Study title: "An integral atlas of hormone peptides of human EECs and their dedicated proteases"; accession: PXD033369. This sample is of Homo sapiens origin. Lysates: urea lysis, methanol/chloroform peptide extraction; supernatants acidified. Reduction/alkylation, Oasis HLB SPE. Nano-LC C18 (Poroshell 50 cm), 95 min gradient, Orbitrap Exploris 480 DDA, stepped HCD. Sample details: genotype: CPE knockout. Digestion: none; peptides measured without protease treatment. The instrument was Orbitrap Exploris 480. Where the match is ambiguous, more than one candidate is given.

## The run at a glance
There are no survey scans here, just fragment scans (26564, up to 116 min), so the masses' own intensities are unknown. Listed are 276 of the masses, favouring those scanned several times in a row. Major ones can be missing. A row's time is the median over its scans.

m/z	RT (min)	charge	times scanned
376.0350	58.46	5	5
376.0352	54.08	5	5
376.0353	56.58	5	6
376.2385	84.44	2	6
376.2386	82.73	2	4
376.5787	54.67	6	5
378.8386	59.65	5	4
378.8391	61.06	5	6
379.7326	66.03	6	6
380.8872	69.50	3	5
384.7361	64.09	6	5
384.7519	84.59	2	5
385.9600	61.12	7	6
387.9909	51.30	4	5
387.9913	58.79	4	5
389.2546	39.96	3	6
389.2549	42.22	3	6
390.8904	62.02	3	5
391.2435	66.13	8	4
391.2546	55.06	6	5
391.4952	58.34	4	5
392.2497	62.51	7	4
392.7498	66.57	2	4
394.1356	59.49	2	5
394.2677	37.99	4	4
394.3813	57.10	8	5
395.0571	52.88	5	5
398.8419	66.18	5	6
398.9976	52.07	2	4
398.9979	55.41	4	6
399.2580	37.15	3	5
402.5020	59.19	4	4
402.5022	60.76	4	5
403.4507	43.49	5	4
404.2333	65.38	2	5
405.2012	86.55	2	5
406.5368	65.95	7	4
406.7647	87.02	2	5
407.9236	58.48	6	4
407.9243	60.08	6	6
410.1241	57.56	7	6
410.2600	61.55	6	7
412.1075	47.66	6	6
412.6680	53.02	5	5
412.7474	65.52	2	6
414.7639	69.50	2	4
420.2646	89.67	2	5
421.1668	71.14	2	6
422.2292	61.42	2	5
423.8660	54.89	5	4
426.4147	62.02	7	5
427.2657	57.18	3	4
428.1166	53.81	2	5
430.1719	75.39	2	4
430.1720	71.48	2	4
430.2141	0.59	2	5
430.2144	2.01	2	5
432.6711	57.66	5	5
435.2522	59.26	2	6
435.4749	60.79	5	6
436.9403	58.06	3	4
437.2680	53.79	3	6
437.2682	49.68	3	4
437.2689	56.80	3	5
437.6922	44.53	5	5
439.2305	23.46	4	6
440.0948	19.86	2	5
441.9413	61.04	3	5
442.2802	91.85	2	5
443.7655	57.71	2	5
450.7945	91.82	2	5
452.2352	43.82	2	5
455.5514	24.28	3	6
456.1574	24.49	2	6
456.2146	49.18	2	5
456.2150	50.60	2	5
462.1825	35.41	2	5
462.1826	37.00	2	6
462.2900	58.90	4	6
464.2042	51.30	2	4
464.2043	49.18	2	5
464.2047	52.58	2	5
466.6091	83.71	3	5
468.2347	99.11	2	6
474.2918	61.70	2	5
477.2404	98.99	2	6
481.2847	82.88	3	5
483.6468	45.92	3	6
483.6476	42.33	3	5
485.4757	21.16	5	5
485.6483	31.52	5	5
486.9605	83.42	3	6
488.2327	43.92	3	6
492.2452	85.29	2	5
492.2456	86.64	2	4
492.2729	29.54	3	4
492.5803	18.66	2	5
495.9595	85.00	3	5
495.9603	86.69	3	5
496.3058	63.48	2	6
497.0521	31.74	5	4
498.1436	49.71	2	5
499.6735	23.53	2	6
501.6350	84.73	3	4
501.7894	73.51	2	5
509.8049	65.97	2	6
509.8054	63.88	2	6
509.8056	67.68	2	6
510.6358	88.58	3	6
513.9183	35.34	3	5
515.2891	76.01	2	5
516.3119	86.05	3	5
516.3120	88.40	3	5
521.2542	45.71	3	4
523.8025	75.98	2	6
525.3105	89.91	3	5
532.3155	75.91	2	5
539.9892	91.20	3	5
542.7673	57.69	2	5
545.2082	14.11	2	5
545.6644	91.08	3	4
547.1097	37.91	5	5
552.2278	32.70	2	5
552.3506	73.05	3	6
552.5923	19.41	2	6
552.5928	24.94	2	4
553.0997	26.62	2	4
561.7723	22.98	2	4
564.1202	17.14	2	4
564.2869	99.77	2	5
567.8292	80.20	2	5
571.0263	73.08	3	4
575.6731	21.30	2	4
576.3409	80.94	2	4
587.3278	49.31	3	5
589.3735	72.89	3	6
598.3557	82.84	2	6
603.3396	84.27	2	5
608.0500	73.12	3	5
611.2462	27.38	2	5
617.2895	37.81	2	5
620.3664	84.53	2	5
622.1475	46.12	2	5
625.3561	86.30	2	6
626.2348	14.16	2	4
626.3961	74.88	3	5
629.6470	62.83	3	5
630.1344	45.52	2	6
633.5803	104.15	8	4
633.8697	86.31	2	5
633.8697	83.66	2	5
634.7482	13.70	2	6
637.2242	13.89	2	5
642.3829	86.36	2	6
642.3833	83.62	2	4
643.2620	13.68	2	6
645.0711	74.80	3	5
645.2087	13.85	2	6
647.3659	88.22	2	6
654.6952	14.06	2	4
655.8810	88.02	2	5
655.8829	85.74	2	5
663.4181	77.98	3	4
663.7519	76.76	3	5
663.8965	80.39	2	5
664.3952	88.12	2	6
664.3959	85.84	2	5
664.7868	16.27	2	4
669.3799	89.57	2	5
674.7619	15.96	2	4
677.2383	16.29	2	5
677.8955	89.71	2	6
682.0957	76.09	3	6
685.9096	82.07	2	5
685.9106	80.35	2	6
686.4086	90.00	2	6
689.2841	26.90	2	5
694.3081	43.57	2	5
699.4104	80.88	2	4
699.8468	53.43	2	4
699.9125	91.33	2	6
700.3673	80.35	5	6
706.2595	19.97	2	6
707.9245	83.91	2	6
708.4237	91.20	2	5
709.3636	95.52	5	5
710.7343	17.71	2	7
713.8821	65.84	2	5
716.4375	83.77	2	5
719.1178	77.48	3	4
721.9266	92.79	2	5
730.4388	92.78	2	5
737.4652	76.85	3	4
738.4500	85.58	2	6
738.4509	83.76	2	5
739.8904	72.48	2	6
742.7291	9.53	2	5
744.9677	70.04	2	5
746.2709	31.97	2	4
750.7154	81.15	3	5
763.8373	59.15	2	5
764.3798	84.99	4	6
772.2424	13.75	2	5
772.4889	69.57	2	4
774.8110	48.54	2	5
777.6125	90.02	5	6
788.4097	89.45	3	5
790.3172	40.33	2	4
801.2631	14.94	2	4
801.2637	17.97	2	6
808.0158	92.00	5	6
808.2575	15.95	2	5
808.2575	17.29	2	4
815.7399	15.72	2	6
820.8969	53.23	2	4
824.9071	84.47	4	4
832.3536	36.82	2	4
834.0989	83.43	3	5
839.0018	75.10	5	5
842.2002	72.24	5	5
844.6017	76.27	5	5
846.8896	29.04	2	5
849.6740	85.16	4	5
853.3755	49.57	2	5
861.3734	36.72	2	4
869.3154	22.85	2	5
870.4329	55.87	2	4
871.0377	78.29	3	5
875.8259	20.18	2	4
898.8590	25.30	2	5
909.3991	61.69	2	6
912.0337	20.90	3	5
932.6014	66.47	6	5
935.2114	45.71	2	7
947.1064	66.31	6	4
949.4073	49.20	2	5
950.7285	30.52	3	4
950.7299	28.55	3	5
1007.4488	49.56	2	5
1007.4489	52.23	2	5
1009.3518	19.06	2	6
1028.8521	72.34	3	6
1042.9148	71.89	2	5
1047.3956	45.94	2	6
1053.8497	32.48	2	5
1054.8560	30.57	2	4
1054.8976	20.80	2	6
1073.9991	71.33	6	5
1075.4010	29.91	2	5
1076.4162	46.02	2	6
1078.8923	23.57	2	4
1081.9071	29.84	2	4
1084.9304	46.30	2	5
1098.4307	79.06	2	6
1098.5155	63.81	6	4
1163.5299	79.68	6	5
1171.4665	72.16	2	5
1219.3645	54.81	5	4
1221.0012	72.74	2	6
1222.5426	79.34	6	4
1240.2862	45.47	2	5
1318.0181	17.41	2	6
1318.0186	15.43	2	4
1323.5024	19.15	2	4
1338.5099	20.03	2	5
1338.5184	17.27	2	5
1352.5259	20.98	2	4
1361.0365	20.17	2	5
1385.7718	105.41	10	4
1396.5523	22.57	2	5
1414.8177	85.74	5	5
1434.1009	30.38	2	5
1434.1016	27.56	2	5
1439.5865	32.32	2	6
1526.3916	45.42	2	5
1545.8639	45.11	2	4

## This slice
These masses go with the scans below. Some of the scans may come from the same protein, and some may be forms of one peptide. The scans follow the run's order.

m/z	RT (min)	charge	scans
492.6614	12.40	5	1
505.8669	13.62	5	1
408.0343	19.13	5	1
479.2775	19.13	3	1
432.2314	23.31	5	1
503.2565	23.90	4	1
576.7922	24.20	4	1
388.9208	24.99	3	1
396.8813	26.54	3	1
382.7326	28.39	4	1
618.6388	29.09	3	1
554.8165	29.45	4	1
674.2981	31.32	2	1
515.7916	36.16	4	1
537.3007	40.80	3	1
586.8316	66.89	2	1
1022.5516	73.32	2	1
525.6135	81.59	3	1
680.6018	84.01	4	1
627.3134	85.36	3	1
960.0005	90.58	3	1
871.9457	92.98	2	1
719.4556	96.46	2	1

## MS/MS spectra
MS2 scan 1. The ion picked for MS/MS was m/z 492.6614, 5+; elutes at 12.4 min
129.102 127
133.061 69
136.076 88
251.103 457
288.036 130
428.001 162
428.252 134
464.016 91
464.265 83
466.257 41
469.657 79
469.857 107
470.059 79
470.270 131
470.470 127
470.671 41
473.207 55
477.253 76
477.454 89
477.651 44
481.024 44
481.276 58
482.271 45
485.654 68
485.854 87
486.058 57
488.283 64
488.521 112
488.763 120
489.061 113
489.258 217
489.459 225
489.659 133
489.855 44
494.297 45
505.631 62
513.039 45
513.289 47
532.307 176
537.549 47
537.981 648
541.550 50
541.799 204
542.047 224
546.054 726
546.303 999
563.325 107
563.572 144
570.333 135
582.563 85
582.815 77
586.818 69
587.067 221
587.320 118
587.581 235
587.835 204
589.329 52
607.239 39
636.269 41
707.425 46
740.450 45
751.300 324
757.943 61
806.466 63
Annotation:
  133.061 y1
  136.076 Imm-Y
  251.103 a2
  469.657 y21 5+
  469.857 y21 5+ isotope
  470.059 y21 5+ 2nd isotope
  473.207 b9 2+
  489.061 parent-H2O 5+
  489.258 parent-NH3 5+
  489.459 parent-NH3 5+ isotope
  489.659 parent-NH3 5+ 2nd isotope
  489.855 parent-NH3 5+ 3rd isotope
  505.631 y13 3+
  537.981 y14 3+
  570.333 y15 3+
  707.425 y12 2+
  751.300 b7
  757.943 y13 2+
  806.466 y14 2+
Possible peptides:
1. DYGRDSGPPTKKIRSSPREAKN | 90%
Protein: Nuclear ubiquitous casein and cyclin-dependent kinase substrate 1 (NUCKS1, Q9H1E3)

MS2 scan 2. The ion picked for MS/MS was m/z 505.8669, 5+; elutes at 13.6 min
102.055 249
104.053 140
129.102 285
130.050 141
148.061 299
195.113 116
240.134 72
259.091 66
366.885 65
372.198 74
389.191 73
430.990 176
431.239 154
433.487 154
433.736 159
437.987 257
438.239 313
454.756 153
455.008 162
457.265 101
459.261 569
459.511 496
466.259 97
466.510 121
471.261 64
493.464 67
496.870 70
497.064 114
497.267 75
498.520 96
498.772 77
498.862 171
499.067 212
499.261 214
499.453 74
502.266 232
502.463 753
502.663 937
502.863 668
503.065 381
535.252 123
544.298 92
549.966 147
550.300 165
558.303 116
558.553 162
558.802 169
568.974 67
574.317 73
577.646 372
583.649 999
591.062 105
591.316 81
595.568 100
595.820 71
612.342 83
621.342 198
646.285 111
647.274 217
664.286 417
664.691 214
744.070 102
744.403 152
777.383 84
Annotation:
  102.055 Imm-E
  104.053 Imm-M
  130.050 y1-H2O
  148.061 y1
  259.091 y2-NH3
  366.885 b10 3+
  372.198 b3
  389.191 y6 2+
  457.265 b8 2+
  471.261 b4
  502.266 parent-H2O 5+
  502.463 parent-NH3 5+
  502.663 parent-NH3 5+ isotope
  502.863 parent-NH3 5+ 2nd isotope
  503.065 parent-NH3 5+ 3rd isotope
  535.252 y4
  549.966 b14 3+
  550.300 b14 3+ isotope
  583.649 b15 3+
  621.342 b16 3+
  646.285 y5-H2O
  647.274 y5-NH3
  777.383 y6
Possible peptides:
1. SRQVGKEKGKYKEETIEKMQE | 90%
Protein: Large ribosomal subunit protein uL24 (RPL26, P61254)

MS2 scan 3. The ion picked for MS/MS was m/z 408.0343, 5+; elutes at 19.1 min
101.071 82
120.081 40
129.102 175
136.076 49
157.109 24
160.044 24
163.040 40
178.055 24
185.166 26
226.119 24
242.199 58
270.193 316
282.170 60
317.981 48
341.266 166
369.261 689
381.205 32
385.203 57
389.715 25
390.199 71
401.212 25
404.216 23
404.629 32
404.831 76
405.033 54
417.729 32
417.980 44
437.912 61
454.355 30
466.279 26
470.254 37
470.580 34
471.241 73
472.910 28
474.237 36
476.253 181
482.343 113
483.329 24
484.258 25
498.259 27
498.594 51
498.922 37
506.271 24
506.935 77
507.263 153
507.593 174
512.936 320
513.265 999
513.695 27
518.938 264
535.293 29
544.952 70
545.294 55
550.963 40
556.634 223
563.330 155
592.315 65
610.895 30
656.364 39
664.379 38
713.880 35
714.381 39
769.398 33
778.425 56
Annotation:
  101.071 Imm-Q
  136.076 Imm-Y
  157.109 y1-H2O
  242.199 a2
  270.193 b2
  282.170 y4 2+
  341.266 a3
  369.261 b3
  381.205 y6-NH3 2+
  389.715 y6 2+
  404.629 parent-NH3 5+
  437.912 y10 3+
  466.279 y3
  471.241 y7 2+
  476.253 y11 3+
  482.343 b4
  518.938 y12 3+
  535.293 y8 2+
  556.634 y13 3+
  563.330 y4
  592.315 y9 2+
  656.364 y10 2+
  664.379 y5
  713.880 y11 2+
  714.381 y11 2+ isotope
  769.398 y12-NH3 2+
  778.425 y6
Possible peptides:
1. RLVIQDKNKYNTPKYR | 99%
Protein: Large ribosomal subunit protein uL18 (RPL5, P46777)

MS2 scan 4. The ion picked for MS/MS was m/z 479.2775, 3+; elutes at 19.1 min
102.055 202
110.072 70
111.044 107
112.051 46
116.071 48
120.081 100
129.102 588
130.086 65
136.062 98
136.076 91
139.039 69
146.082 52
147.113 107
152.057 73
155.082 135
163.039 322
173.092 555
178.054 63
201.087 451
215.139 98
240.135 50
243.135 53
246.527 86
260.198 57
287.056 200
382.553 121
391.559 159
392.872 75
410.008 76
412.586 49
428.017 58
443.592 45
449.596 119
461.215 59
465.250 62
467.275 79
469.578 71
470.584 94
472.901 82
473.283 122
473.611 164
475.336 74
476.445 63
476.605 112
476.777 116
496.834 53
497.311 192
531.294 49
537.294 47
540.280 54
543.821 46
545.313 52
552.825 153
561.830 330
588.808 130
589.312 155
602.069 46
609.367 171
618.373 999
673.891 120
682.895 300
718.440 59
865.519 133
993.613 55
Annotation:
  102.055 Imm-E
  120.081 Imm-F
  129.102 y1-H2O
  130.086 y1-NH3
  147.113 y1
  173.092 a2
  201.087 b2
  215.139 EI-CO internal
  243.135 EI internal
  260.198 y2
  412.586 y10 3+
  497.311 y8 2+
  552.825 y9-H2O 2+
  561.830 y9 2+
  609.367 y10-H2O 2+
  618.373 y10 2+
  673.891 y11-H2O 2+
  682.895 y11 2+
  718.440 y6
  865.519 y7
  993.613 y8
Possible peptides:
1. AEIEKFDKSKLK | 99%
Protein: Thymosin beta-4 (TMSB4X, P62328) (or a close relative)

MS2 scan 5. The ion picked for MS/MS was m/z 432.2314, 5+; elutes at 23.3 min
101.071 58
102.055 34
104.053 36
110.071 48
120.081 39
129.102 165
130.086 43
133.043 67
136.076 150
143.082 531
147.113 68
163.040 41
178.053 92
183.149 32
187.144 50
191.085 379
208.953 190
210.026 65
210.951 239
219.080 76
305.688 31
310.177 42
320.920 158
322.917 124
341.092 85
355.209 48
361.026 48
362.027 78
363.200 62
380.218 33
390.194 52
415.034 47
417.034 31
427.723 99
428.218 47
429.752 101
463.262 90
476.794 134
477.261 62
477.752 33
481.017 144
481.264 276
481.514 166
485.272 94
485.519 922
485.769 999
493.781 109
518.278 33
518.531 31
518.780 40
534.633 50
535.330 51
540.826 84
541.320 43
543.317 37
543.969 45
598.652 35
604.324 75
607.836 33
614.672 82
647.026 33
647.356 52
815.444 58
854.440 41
Annotation:
  101.071 Imm-Q
  102.055 Imm-E
  104.053 Imm-M
  110.071 Imm-H
  129.102 y1-H2O
  130.086 y1-NH3
  136.076 Imm-Y
  147.113 y1
  191.085 a2
  219.080 b2
  310.177 y2
  380.218 y6 2+
  429.752 y7 2+
  485.272 y8-NH3 2+
  493.781 y8 2+
  543.317 y9 2+
  607.836 y10 2+
  614.672 y15 3+
  647.026 y16 3+
  647.356 y16 3+ isotope
Possible peptides:
1. SMPIRKDDEVQVVRGHYK | 99%
Protein: Large ribosomal subunit protein uL24 (RPL26, P61254) (or a close relative)

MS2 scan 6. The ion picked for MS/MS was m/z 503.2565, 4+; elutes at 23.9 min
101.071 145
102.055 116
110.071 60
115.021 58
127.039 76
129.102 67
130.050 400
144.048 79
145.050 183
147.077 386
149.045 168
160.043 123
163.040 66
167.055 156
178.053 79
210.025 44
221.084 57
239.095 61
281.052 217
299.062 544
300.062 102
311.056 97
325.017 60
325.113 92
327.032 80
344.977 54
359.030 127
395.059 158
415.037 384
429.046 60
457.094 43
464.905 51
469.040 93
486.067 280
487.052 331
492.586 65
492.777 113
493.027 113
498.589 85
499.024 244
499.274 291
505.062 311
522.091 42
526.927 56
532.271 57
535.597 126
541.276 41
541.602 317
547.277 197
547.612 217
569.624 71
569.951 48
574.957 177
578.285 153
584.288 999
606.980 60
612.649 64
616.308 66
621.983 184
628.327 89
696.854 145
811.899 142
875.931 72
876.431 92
Annotation:
  101.071 Imm-Q
  102.055 Imm-E
  110.071 Imm-H
  130.050 y1-NH3
  147.077 y1
  464.905 b12 3+
  498.589 b13 3+
  541.602 b14 3+
  584.288 b15 3+
  621.983 b16 3+
  628.327 b11 2+
  696.854 b12 2+
  811.899 b14 2+
  875.931 b15 2+
  876.431 b15 2+ isotope
Possible peptides:
1. RTEELNREVAGHTEQLQ | 90%
Protein: Keratin, type I cytoskeletal 19 (KRT19, P08727) (or a close relative)

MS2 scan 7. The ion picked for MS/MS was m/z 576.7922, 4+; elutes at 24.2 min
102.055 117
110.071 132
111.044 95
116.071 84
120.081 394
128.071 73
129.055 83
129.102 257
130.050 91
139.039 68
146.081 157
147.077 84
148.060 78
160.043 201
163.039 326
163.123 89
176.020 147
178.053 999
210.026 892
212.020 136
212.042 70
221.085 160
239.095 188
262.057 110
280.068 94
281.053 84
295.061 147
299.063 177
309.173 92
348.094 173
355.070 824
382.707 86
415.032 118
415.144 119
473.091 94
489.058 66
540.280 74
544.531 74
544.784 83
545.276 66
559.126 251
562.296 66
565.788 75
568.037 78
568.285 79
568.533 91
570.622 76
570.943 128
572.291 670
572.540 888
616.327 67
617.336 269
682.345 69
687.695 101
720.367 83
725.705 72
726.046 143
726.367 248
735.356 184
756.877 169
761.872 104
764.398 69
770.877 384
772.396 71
Annotation:
  102.055 a1
  120.081 Imm-F
  130.050 y1-NH3
  147.077 y1
  309.173 y5 2+
  382.707 y6 2+
  544.531 y21 4+
  544.784 y21 4+ isotope
  572.291 parent-H2O 4+
  572.540 parent-NH3 4+
  616.327 y18 3+
  617.336 y5
  687.695 y20 3+
  725.705 y21 3+
  726.046 y21 3+ isotope
  735.356 b15 2+
  761.872 b16-H2O 2+
  764.398 y6
  770.877 b16 2+
Possible peptides:
1. ENVDRGAGSIREAGGAFGKREQ | 90%
Protein: ATPase inhibitor, mitochondrial (ATP5IF1, Q9UII2)

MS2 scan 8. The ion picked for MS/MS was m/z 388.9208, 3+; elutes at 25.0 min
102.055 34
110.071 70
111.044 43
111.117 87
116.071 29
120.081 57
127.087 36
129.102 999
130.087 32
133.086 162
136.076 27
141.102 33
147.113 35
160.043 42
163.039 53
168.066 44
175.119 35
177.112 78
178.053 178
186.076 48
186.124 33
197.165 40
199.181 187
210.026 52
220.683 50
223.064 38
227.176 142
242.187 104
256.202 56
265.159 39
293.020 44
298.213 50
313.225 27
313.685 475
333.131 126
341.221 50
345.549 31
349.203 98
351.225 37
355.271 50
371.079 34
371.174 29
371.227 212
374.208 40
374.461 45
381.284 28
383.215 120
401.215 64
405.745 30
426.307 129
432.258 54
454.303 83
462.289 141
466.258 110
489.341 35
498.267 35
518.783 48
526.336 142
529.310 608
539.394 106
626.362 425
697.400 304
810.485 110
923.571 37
Annotation:
  102.055 Imm-E
  129.102 y1-H2O
  130.087 y1-NH3
  147.113 y1
  199.181 II-CO internal
  227.176 II internal
  242.187 b2
  265.159 y4 2+
  298.213 IIA internal
  313.685 y5 2+
  349.203 y6 2+
  351.225 y9 3+
  355.271 b3
  405.745 y7 2+
  426.307 KIIA internal
  432.258 y3
  462.289 y8 2+
  526.336 y9 2+
  529.310 y4
  539.394 b5
  626.362 y5
  697.400 y6
  810.485 y7
  923.571 y8
Possible peptides:
1. IKIIAPPERK | 90%

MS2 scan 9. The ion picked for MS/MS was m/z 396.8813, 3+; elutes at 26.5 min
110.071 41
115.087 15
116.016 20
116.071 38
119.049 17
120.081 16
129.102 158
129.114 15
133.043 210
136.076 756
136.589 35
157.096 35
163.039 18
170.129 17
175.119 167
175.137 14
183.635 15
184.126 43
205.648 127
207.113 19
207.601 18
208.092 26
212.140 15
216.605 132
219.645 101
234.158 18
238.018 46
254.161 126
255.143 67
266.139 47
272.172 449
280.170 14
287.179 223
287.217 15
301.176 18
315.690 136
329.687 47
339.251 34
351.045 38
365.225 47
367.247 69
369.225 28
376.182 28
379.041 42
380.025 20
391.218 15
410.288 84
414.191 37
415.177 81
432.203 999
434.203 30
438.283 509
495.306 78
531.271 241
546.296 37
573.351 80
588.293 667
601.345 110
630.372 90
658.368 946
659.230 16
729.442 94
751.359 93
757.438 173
Annotation:
  129.114 a1
  133.043 Imm-C(cam)
  136.589 y2 2+
  175.119 y1
  208.092 y3-NH3 2+
  216.605 y3 2+
  254.161 y2-H2O
  255.143 y2-NH3
  266.139 b4 2+
  272.172 y2
  329.687 y5 2+
  414.191 y3-H2O
  415.177 y3-NH3
  432.203 y3
  531.271 b4
  658.368 y5
  729.442 a6
  757.438 b6
Possible peptides:
1. RKDMLLC[+57.0215]PR | 90%
Protein: Zinc finger CCCH domain-containing protein 7B (ZC3H7B, Q9UGR2)

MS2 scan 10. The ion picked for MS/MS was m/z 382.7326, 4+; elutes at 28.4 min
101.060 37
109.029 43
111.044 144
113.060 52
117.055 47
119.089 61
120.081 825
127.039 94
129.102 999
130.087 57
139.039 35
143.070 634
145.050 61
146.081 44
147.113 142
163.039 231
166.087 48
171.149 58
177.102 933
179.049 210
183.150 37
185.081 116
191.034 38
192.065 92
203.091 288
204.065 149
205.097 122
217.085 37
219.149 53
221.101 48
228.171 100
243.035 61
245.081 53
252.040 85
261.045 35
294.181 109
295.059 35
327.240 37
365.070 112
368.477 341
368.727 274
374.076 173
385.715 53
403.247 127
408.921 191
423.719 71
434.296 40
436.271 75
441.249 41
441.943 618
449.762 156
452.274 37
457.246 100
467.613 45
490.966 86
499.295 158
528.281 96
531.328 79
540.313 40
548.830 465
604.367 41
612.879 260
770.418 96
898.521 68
Annotation:
  120.081 Imm-F
  129.102 y1-H2O
  130.087 y1-NH3
  147.113 y1
  177.102 a2
  205.097 b2
  228.171 VK internal
  294.181 y2
  327.240 VKV internal
  368.477 y12 4+
  368.727 y12 4+ isotope
  385.715 y6 2+
  408.921 y10 3+
  441.249 y7-NH3 2+
  441.943 y11 3+
  449.762 y7 2+
  457.246 y3
  490.966 y12 3+
  499.295 y8 2+
  528.281 y4
  531.328 b5
  540.313 y9-NH3 2+
  548.830 y9 2+
  604.367 y10-NH3 2+
  612.879 y10 2+
  770.418 y6
  898.521 y7
Possible peptides:
1. GFVKVVKNKAYFK | 99%
Protein: Large ribosomal subunit protein uL18 (RPL5, P46777)

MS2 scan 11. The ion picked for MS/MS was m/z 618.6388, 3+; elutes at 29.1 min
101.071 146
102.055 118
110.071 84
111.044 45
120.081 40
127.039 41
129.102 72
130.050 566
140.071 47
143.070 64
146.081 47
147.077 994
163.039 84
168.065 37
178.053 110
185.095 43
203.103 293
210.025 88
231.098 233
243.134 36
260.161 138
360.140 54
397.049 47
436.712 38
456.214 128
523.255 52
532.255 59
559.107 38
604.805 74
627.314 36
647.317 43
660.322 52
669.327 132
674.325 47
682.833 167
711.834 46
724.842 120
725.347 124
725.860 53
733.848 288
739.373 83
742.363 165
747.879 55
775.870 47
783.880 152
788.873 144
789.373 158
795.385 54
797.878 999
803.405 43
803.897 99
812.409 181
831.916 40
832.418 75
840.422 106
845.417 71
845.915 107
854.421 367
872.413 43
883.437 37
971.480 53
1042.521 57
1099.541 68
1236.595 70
Compared with scan 6, the neutral mass is about 156.10 Da lighter. Shared peaks include scan 6's y1. Moved by the same mass, divided by the ion's charge: scan 6's b14 2+ to 733.848 (b13 2+ here), b15 2+ to 797.878 (b14 2+ here).
Annotation:
  101.071 Imm-Q
  102.055 Imm-E
  110.071 Imm-H
  130.050 y1-NH3
  147.077 y1
  203.103 a2
  231.098 b2
  243.134 y2-NH3
  260.161 y2
  360.140 b3
  436.712 b7 2+
  660.322 b12-H2O 2+
  669.327 b12 2+
  682.833 y12-NH3 2+
  724.842 b13-H2O 2+
  725.347 b13-H2O 2+ isotope
  733.848 b13 2+
  739.373 y13-NH3 2+
  788.873 b14-H2O 2+
  789.373 b14-H2O 2+ isotope
  797.878 b14 2+
  803.405 y14-H2O 2+
  803.897 y14-NH3 2+
  812.409 y14 2+
  845.417 b15-H2O 2+
  845.915 b15-NH3 2+
  854.421 b15 2+
  872.413 b7
  971.480 b8
  1042.521 b9
  1099.541 b10
  1236.595 b11
Possible peptides:
1. TEELNREVAGHTEQLQ | 99%
Protein: Keratin, type I cytoskeletal 19 (KRT19, P08727) (or a close relative)

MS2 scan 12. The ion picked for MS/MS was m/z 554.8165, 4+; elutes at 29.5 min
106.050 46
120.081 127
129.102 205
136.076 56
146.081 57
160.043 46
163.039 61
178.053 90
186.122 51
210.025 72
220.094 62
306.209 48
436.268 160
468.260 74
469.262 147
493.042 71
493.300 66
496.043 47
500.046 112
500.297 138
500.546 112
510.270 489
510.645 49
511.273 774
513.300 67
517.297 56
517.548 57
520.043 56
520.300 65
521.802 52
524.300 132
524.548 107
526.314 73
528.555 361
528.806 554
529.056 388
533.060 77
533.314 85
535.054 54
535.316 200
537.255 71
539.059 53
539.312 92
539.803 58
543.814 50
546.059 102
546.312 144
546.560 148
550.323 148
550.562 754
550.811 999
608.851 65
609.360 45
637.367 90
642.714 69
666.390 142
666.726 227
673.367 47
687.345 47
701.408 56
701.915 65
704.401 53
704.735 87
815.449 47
Annotation:
  106.050 y1
  120.081 Imm-F
  220.094 y2
  436.268 b7 2+
  510.645 b13 3+
  526.314 b9-H2O 2+
  535.316 b9 2+
  550.323 parent-H2O 4+
  550.562 parent-NH3 4+
  550.811 parent-NH3 4+ isotope
  608.851 b10 2+
  637.367 b11 2+
  642.714 b17 3+
  666.390 b18 3+
  666.726 b18 3+ isotope
  673.367 y13 2+
  687.345 y7
  701.408 b12 2+
  701.915 b12 2+ isotope
  704.401 b19 3+
  704.735 b19 3+ isotope
  815.449 y8
Possible peptides:
1. RRFVNVVPTFGKKKGPNANS | 90%
Protein: Ubiquitin-like FUBI-ribosomal protein eS30 fusion protein (FAU, P62861)

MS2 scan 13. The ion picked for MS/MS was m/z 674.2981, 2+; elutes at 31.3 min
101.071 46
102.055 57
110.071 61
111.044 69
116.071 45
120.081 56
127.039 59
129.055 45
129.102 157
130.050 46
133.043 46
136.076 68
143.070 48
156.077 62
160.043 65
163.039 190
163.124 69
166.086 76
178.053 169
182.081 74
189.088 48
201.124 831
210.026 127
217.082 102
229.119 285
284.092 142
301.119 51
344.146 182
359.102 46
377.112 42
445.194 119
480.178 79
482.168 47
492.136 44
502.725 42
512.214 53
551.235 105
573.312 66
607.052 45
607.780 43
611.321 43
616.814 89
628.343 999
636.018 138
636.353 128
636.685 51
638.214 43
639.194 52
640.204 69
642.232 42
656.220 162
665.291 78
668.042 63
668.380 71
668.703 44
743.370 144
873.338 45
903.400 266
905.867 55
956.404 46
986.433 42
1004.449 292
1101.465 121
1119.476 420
Annotation:
  101.071 Imm-Q
  133.043 Imm-C(cam)
  189.088 DT-CO internal
  201.124 a2
  217.082 DT internal
  229.119 b2
  344.146 b3
  359.102 DTC[+57.0215]-H2O internal
  377.112 DTC[+57.0215] internal
  445.194 b4
  502.725 y8 2+
  551.235 b9 2+
  607.780 b10 2+
  611.321 y5-NH3
  628.343 y5
  665.291 parent-H2O 2+
  743.370 y6
  903.400 y7
  986.433 y8-H2O
  1004.449 y8
  1101.465 b9
  1119.476 y9
Possible peptides:
1. DLDTC[+57.0215]DPRQLD | 99%
Protein: Mesothelin (MSLN, Q13421)

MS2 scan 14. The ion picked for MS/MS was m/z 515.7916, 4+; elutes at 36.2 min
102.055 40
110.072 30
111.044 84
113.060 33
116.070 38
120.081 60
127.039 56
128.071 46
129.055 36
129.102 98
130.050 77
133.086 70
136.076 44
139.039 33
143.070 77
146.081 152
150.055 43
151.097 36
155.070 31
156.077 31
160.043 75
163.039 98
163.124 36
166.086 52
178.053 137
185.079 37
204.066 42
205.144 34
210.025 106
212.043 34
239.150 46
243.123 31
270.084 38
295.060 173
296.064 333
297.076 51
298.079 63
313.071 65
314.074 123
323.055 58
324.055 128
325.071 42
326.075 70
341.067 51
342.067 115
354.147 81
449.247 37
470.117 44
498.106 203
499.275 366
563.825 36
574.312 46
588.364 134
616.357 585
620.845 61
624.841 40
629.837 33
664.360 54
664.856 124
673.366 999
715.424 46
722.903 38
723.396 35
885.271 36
Annotation:
  120.081 Imm-F
  449.247 y13 3+
  499.275 b4-H2O
  574.312 y11 2+
  588.364 a5
  616.357 b5
  624.841 y12 2+
  664.360 y13-H2O 2+
  664.856 y13-NH3 2+
  673.366 y13 2+
  715.424 b6
  722.903 y14 2+
Possible peptides:
1. RFVNVVPTFGKKKGPNANS | 60%
Protein: Ubiquitin-like FUBI-ribosomal protein eS30 fusion protein (FAU, P62861), if the peptide is right

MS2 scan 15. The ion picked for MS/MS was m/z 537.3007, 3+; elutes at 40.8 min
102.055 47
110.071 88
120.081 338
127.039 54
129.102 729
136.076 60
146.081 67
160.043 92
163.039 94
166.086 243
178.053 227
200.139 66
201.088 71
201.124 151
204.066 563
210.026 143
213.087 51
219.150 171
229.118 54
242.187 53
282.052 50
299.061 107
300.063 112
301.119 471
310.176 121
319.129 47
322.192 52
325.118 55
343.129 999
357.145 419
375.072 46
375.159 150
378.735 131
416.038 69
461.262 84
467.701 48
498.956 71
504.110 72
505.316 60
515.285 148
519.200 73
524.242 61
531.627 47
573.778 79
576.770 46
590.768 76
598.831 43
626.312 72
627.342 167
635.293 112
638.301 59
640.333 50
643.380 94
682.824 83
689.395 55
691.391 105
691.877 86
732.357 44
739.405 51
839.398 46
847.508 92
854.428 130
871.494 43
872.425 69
Annotation:
  102.055 Imm-E
  201.124 a2
  229.118 b2
  322.192 y6 2+
  378.735 y7 2+
  461.262 y13 3+
  498.956 y14 3+
  515.285 y5
  531.627 parent-NH3 3+
  598.831 y11 2+
  627.342 y12 2+
  640.333 b6
  643.380 y6
  689.395 b13 2+
  691.391 y13 2+
  739.405 b7
  854.428 b8
  871.494 y8
Possible peptides:
1. DLKGPEVDIKGPKVD | 50%
2. DLKGPEVDLKGPKVD | 50%
The I/L forms fit the peaks equally well.
Protein: Neuroblast differentiation-associated protein AHNAK (AHNAK, Q09666)

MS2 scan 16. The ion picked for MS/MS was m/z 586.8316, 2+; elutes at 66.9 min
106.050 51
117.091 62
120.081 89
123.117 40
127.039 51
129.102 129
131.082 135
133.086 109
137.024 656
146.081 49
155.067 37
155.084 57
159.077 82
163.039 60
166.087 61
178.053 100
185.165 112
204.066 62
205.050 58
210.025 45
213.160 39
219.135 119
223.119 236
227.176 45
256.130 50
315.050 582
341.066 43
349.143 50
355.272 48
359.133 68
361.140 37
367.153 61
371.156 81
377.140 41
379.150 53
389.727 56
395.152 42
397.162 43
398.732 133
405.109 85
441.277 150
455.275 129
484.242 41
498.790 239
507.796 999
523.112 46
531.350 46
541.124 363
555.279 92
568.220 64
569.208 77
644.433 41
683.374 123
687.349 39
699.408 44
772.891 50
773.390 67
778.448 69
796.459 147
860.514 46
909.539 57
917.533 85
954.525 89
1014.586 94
Annotation:
  106.050 y1
  131.082 a2
  159.077 b2
  219.135 y2
  256.130 b3
  355.272 KIL internal
  371.156 PGTD internal
  484.242 PGTDL internal
  498.790 y10-H2O 2+
  507.796 y10 2+
  531.350 y5
  555.279 PGTDLA internal
  644.433 y6
  860.514 y8
  917.533 y9
  954.525 b10
  1014.586 y10
Possible peptides:
1. SAPGTDLAKILS | 99%
Protein: Keratin, type I cytoskeletal 19 (KRT19, P08727) (or a close relative)

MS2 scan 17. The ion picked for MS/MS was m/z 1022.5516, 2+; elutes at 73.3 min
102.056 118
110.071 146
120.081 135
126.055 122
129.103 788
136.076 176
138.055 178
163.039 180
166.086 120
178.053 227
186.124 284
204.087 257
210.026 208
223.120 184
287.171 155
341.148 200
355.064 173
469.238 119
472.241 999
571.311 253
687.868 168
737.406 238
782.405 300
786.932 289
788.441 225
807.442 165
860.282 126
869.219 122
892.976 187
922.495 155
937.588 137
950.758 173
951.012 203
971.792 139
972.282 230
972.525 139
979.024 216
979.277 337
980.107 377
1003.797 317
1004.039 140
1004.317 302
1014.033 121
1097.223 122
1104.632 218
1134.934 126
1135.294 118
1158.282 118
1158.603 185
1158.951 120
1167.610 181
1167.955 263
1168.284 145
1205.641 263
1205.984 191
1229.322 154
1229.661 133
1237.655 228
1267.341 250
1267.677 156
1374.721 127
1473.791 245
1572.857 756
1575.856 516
Annotation:
  110.071 Imm-H
  136.076 Imm-Y
  287.171 TGK internal
  341.148 b4
  469.238 b5
  472.241 y4
  571.311 y5
  687.868 b13 2+
  737.406 b14 2+
  786.932 b15 2+
  788.441 y14 2+
  807.442 y7
  892.976 b17 2+
  1014.033 parent-NH3 2+
  1237.655 b12
  1374.721 b13
  1473.791 b14
  1572.857 b15
  1575.856 y14
Possible peptides:
1. [-17.0265]-QATGKPPQYIAVHVVPDQL | 90%
Protein: Macrophage migration inhibitory factor (MIF, P14174)

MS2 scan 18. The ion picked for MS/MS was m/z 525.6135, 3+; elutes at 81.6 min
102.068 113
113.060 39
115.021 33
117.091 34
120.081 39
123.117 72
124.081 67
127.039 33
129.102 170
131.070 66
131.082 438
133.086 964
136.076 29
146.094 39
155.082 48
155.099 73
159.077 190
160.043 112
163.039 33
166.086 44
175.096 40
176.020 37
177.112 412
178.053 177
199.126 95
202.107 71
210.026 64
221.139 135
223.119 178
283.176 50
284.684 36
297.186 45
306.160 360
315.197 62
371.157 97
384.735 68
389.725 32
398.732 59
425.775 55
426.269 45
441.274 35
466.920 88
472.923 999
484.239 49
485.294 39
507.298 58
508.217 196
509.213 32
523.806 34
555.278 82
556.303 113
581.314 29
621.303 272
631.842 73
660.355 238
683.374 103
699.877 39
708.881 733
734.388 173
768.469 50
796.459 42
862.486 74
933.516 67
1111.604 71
Relative to scan 16, this peptide measures about 402.17 Da heavier. Shared peaks include that scan's b2. Moved by the same mass, divided by the ion's charge: scan 16's y1 to 508.217 (y4 here), y2 to 621.303 (y5 here), y5 to 933.516 (y8 here), y10 2+ to 708.881 (y13 2+ here).
Annotation:
  131.082 a2
  159.077 b2
  306.160 y2
  371.157 PGTD internal
  472.923 y13 3+
  484.239 PGTDL internal
  508.217 y4
  523.806 y9 2+
  555.278 PGTDLA internal
  581.314 y10 2+
  621.303 y5
  631.842 y11 2+
  660.355 y12 2+
  699.877 y13-H2O 2+
  708.881 y13 2+
  734.388 y6
  862.486 y7
  933.516 y8
Possible peptides:
1. SAPGTDLAKILSDMR | 99%
Protein: Keratin, type I cytoskeletal 19 (KRT19, P08727) (or a close relative)

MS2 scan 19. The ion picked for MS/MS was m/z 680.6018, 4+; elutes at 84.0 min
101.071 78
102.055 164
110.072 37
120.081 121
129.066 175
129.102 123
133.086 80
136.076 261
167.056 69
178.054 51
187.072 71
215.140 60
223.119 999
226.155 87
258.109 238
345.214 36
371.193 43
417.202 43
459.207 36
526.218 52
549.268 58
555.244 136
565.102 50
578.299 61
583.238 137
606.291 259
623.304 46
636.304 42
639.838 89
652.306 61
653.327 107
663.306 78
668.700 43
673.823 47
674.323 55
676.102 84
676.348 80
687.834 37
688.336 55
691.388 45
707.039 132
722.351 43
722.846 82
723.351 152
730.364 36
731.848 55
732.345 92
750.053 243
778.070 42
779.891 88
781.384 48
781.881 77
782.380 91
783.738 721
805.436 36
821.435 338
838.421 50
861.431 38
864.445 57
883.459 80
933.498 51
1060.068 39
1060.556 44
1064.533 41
Annotation:
  101.071 a2
  102.055 Imm-E
  129.066 b2
  129.102 y1-H2O
  136.076 Imm-Y
  187.072 GE internal
  215.140 LT internal
  258.109 b3
  371.193 b4
  459.207 LTED internal
  606.291 b11-H2O 2+
  639.838 y10 2+
  668.700 y16 3+
  676.102 parent-H2O 4+
  676.348 parent-NH3 4+
  691.388 y5
  707.039 y17 3+
  750.053 y18 3+
  783.738 y19 3+
  805.436 y6
  821.435 y20 3+
  864.445 y21 3+
  883.459 y22 3+
  933.498 y7
  1060.068 y17 2+
  1064.533 y8
Possible peptides:
1. AGELTEDEVERVITIMQNPRQYK | 99%
Protein: Small ribosomal subunit protein uS13 (RPS18, P62269)

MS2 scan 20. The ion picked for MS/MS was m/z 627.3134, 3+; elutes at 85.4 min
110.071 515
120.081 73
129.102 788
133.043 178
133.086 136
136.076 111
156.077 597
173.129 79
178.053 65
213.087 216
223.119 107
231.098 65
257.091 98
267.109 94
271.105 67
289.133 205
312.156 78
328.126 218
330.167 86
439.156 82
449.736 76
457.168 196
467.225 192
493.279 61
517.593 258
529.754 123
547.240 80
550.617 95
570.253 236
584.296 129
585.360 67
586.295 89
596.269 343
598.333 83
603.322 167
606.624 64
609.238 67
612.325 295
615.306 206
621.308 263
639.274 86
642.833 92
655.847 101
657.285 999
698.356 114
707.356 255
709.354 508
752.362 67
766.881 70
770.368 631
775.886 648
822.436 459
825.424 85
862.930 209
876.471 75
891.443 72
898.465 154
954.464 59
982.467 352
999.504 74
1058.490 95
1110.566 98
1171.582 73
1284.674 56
Annotation:
  110.071 Imm-H
  133.043 Imm-C(cam)
  156.077 y1
  213.087 b2-H2O
  231.098 b2
  267.109 HE internal
  271.105 y2
  289.133 C[+57.0215]K internal
  312.156 b3-H2O
  328.126 y3
  330.167 b3
  439.156 y4-H2O
  449.736 y8 2+
  457.168 y4
  467.225 b4
  493.279 HEIL internal
  517.593 y13 3+
  529.754 y9 2+
  550.617 y14 3+
  570.253 y5
  584.296 y15 3+
  586.295 y10 2+
  596.269 b5
  603.322 b10-H2O 2+
  612.325 b10 2+
  621.308 parent-H2O 3+
  639.274 y6-H2O
  642.833 y11 2+
  655.847 b11 2+
  657.285 y6
  698.356 y12-H2O 2+
  707.356 y12 2+
  709.354 b6
  752.362 y7-H2O
  766.881 y13-H2O 2+
  770.368 y7
  775.886 y13 2+
  822.436 b7
  825.424 y14 2+
  862.930 b15 2+
  898.465 y8
  982.467 b8
  1058.490 y9
  1110.566 b9
  1171.582 y10
  1284.674 y11
Possible peptides:
1. [+42.0106]-STVHEILC[+57.0215]KLSLEGDH | 99%
Protein: Annexin A2 (ANXA2, P07355) (or a close relative)

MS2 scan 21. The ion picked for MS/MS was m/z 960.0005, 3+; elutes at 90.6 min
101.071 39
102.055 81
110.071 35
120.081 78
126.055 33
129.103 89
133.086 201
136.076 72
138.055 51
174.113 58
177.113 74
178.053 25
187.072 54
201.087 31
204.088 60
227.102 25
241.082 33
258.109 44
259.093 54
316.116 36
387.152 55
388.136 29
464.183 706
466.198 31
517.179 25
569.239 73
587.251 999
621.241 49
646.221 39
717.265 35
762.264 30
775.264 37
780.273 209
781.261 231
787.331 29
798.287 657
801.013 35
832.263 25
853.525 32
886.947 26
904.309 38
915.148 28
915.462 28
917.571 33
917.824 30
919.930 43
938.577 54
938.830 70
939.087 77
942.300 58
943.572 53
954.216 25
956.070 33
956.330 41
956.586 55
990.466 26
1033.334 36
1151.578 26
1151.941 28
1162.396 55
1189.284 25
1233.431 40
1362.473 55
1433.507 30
Annotation:
  101.071 Imm-Q
  102.055 a1
  110.071 Imm-H
  241.082 b2-H2O
  259.093 b2
  388.136 b3
  517.179 b4
  646.221 b5
  775.264 b6
  904.309 b7
  1162.396 b9
Possible peptides:
1. EEEEEEEEEEEEENEDHQM[+15.9949]NC[+57.0215]H | 90%
Protein: Myelin transcription factor 1-like protein (MYT1L, Q9UL68)

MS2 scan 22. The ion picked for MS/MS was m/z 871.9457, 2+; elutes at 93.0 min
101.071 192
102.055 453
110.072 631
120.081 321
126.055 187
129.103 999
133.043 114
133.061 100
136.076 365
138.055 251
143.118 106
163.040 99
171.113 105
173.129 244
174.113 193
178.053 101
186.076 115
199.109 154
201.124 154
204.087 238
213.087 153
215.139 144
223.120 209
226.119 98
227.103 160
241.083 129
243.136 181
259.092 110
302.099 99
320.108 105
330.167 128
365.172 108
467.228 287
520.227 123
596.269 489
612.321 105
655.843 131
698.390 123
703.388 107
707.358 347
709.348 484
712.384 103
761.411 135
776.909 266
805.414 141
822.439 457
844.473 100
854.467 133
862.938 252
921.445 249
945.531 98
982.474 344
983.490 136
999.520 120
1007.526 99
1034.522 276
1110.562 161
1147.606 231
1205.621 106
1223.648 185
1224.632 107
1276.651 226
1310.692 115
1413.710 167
Against scan 20, the neutral mass is about 137.04 Da lighter. Recurring here: that scan's b4, b5, b6, b7, b8, b9, b10 2+ and b11 2+. Shifted by that mass, divided by the ion's charge: scan 20's y8 to 761.411 (y7 here), y9 to 921.445 (y8 here), y10 to 1034.522 (y9 here), y13 2+ to 707.358 (y12 2+ here).
Annotation:
  102.055 a1
  110.072 Imm-H
  133.043 Imm-C(cam)
  173.129 TV-CO internal
  201.124 TV internal
  213.087 b2-H2O
  215.139 EI-CO internal
  243.136 EI internal
  302.099 y3-H2O
  320.108 y3
  330.167 b3
  467.228 b4
  520.227 y5
  596.269 b5
  612.321 b10 2+
  655.843 b11 2+
  703.388 b12-H2O 2+
  707.358 y12 2+
  709.348 b6
  712.384 b12 2+
  761.411 y7
  776.909 b13 2+
  805.414 b14 2+
  822.439 b7
  862.938 parent-H2O 2+
  921.445 y8
  982.474 b8
  1034.522 y9
  1110.562 b9
  1147.606 y10
  1223.648 b10
  1276.651 y11
  1310.692 b11
  1413.710 y12
Possible peptides:
1. [+42.0106]-STVHEILC[+57.0215]KLSLEGD | 90%
Protein: Annexin A2 (ANXA2, P07355) (or a close relative)

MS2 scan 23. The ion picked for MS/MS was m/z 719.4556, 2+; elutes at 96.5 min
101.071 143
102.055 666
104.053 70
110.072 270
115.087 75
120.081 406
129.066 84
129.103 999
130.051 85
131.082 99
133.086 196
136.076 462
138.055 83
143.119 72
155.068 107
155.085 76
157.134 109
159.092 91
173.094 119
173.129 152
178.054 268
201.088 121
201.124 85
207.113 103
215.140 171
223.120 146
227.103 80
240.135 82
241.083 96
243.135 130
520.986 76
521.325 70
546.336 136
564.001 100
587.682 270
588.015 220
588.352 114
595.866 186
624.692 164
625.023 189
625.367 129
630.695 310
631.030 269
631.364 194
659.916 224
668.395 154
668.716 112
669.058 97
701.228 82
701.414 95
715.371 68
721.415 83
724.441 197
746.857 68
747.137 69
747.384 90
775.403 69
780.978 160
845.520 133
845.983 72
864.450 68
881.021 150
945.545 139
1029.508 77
Annotation: no assignments
Possible peptides: not identified

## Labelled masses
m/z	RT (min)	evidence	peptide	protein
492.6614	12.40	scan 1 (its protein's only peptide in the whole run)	DYGRDSGPPTKKIRSSPREAKN	NUCKS1 (rests on one peptide)
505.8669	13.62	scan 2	SRQVGKEKGKYKEETIEKMQE	RPL26
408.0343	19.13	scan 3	RLVIQDKNKYNTPKYR	RPL5
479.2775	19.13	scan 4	AEIEKFDKSKLK	TMSB4X (or a close relative)
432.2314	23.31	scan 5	SMPIRKDDEVQVVRGHYK	RPL26 (or a close relative)
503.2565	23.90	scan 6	RTEELNREVAGHTEQLQ	KRT19 (or a close relative)
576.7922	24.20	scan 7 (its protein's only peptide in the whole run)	ENVDRGAGSIREAGGAFGKREQ	ATP5IF1 (rests on one peptide)
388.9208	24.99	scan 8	IKIIAPPERK	-
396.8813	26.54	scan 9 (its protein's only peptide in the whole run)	RKDMLLC[+57.0215]PR	ZC3H7B (rests on one peptide)
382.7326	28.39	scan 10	GFVKVVKNKAYFK	RPL5
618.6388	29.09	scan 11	TEELNREVAGHTEQLQ	KRT19 (or a close relative)
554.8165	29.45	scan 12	RRFVNVVPTFGKKKGPNANS	FAU
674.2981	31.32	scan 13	DLDTC[+57.0215]DPRQLD	MSLN
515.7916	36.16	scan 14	RFVNVVPTFGKKKGPNANS (uncertain)	FAU, if the peptide is right
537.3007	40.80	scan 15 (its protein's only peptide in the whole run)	DLKGPEVDIKGPKVD (I or L uncertain)	AHNAK (rests on one peptide)
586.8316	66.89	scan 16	SAPGTDLAKILS	KRT19 (or a close relative)
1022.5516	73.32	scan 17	[-17.0265]-QATGKPPQYIAVHVVPDQL	MIF
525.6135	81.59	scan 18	SAPGTDLAKILSDMR	KRT19 (or a close relative)
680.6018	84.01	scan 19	AGELTEDEVERVITIMQNPRQYK	RPS18
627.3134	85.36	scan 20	[+42.0106]-STVHEILC[+57.0215]KLSLEGDH	ANXA2 (or a close relative)
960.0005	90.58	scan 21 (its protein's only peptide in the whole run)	EEEEEEEEEEEEENEDHQM[+15.9949]NC[+57.0215]H	MYT1L (rests on one peptide)
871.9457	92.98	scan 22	[+42.0106]-STVHEILC[+57.0215]KLSLEGD	ANXA2 (or a close relative)
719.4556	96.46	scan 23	unassigned	-

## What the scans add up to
- Scans 2 and 5: 2 peptides of Large ribosomal subunit protein uL24 (RPL26, P61254). These scans cover residues 46-63 and 125-145 of its 145 residues. 1 of the peptides could also come from a close relative.
- Scans 3 and 10: 2 peptides of Large ribosomal subunit protein uL18 (RPL5, P46777). These scans cover residues 2-14 and 35-50 of its 297 residues.
- Scans 6, 11, 16 and 18: 4 peptides of Keratin, type I cytoskeletal 19 (KRT19, P08727). These scans cover residues 239-253 and 274-290 of its 400 residues.
- Scans 20 and 22: 2 peptides of Annexin A2 (ANXA2, P07355). These scans cover residues 2-17 of its 339 residues. Each could also come from a close relative.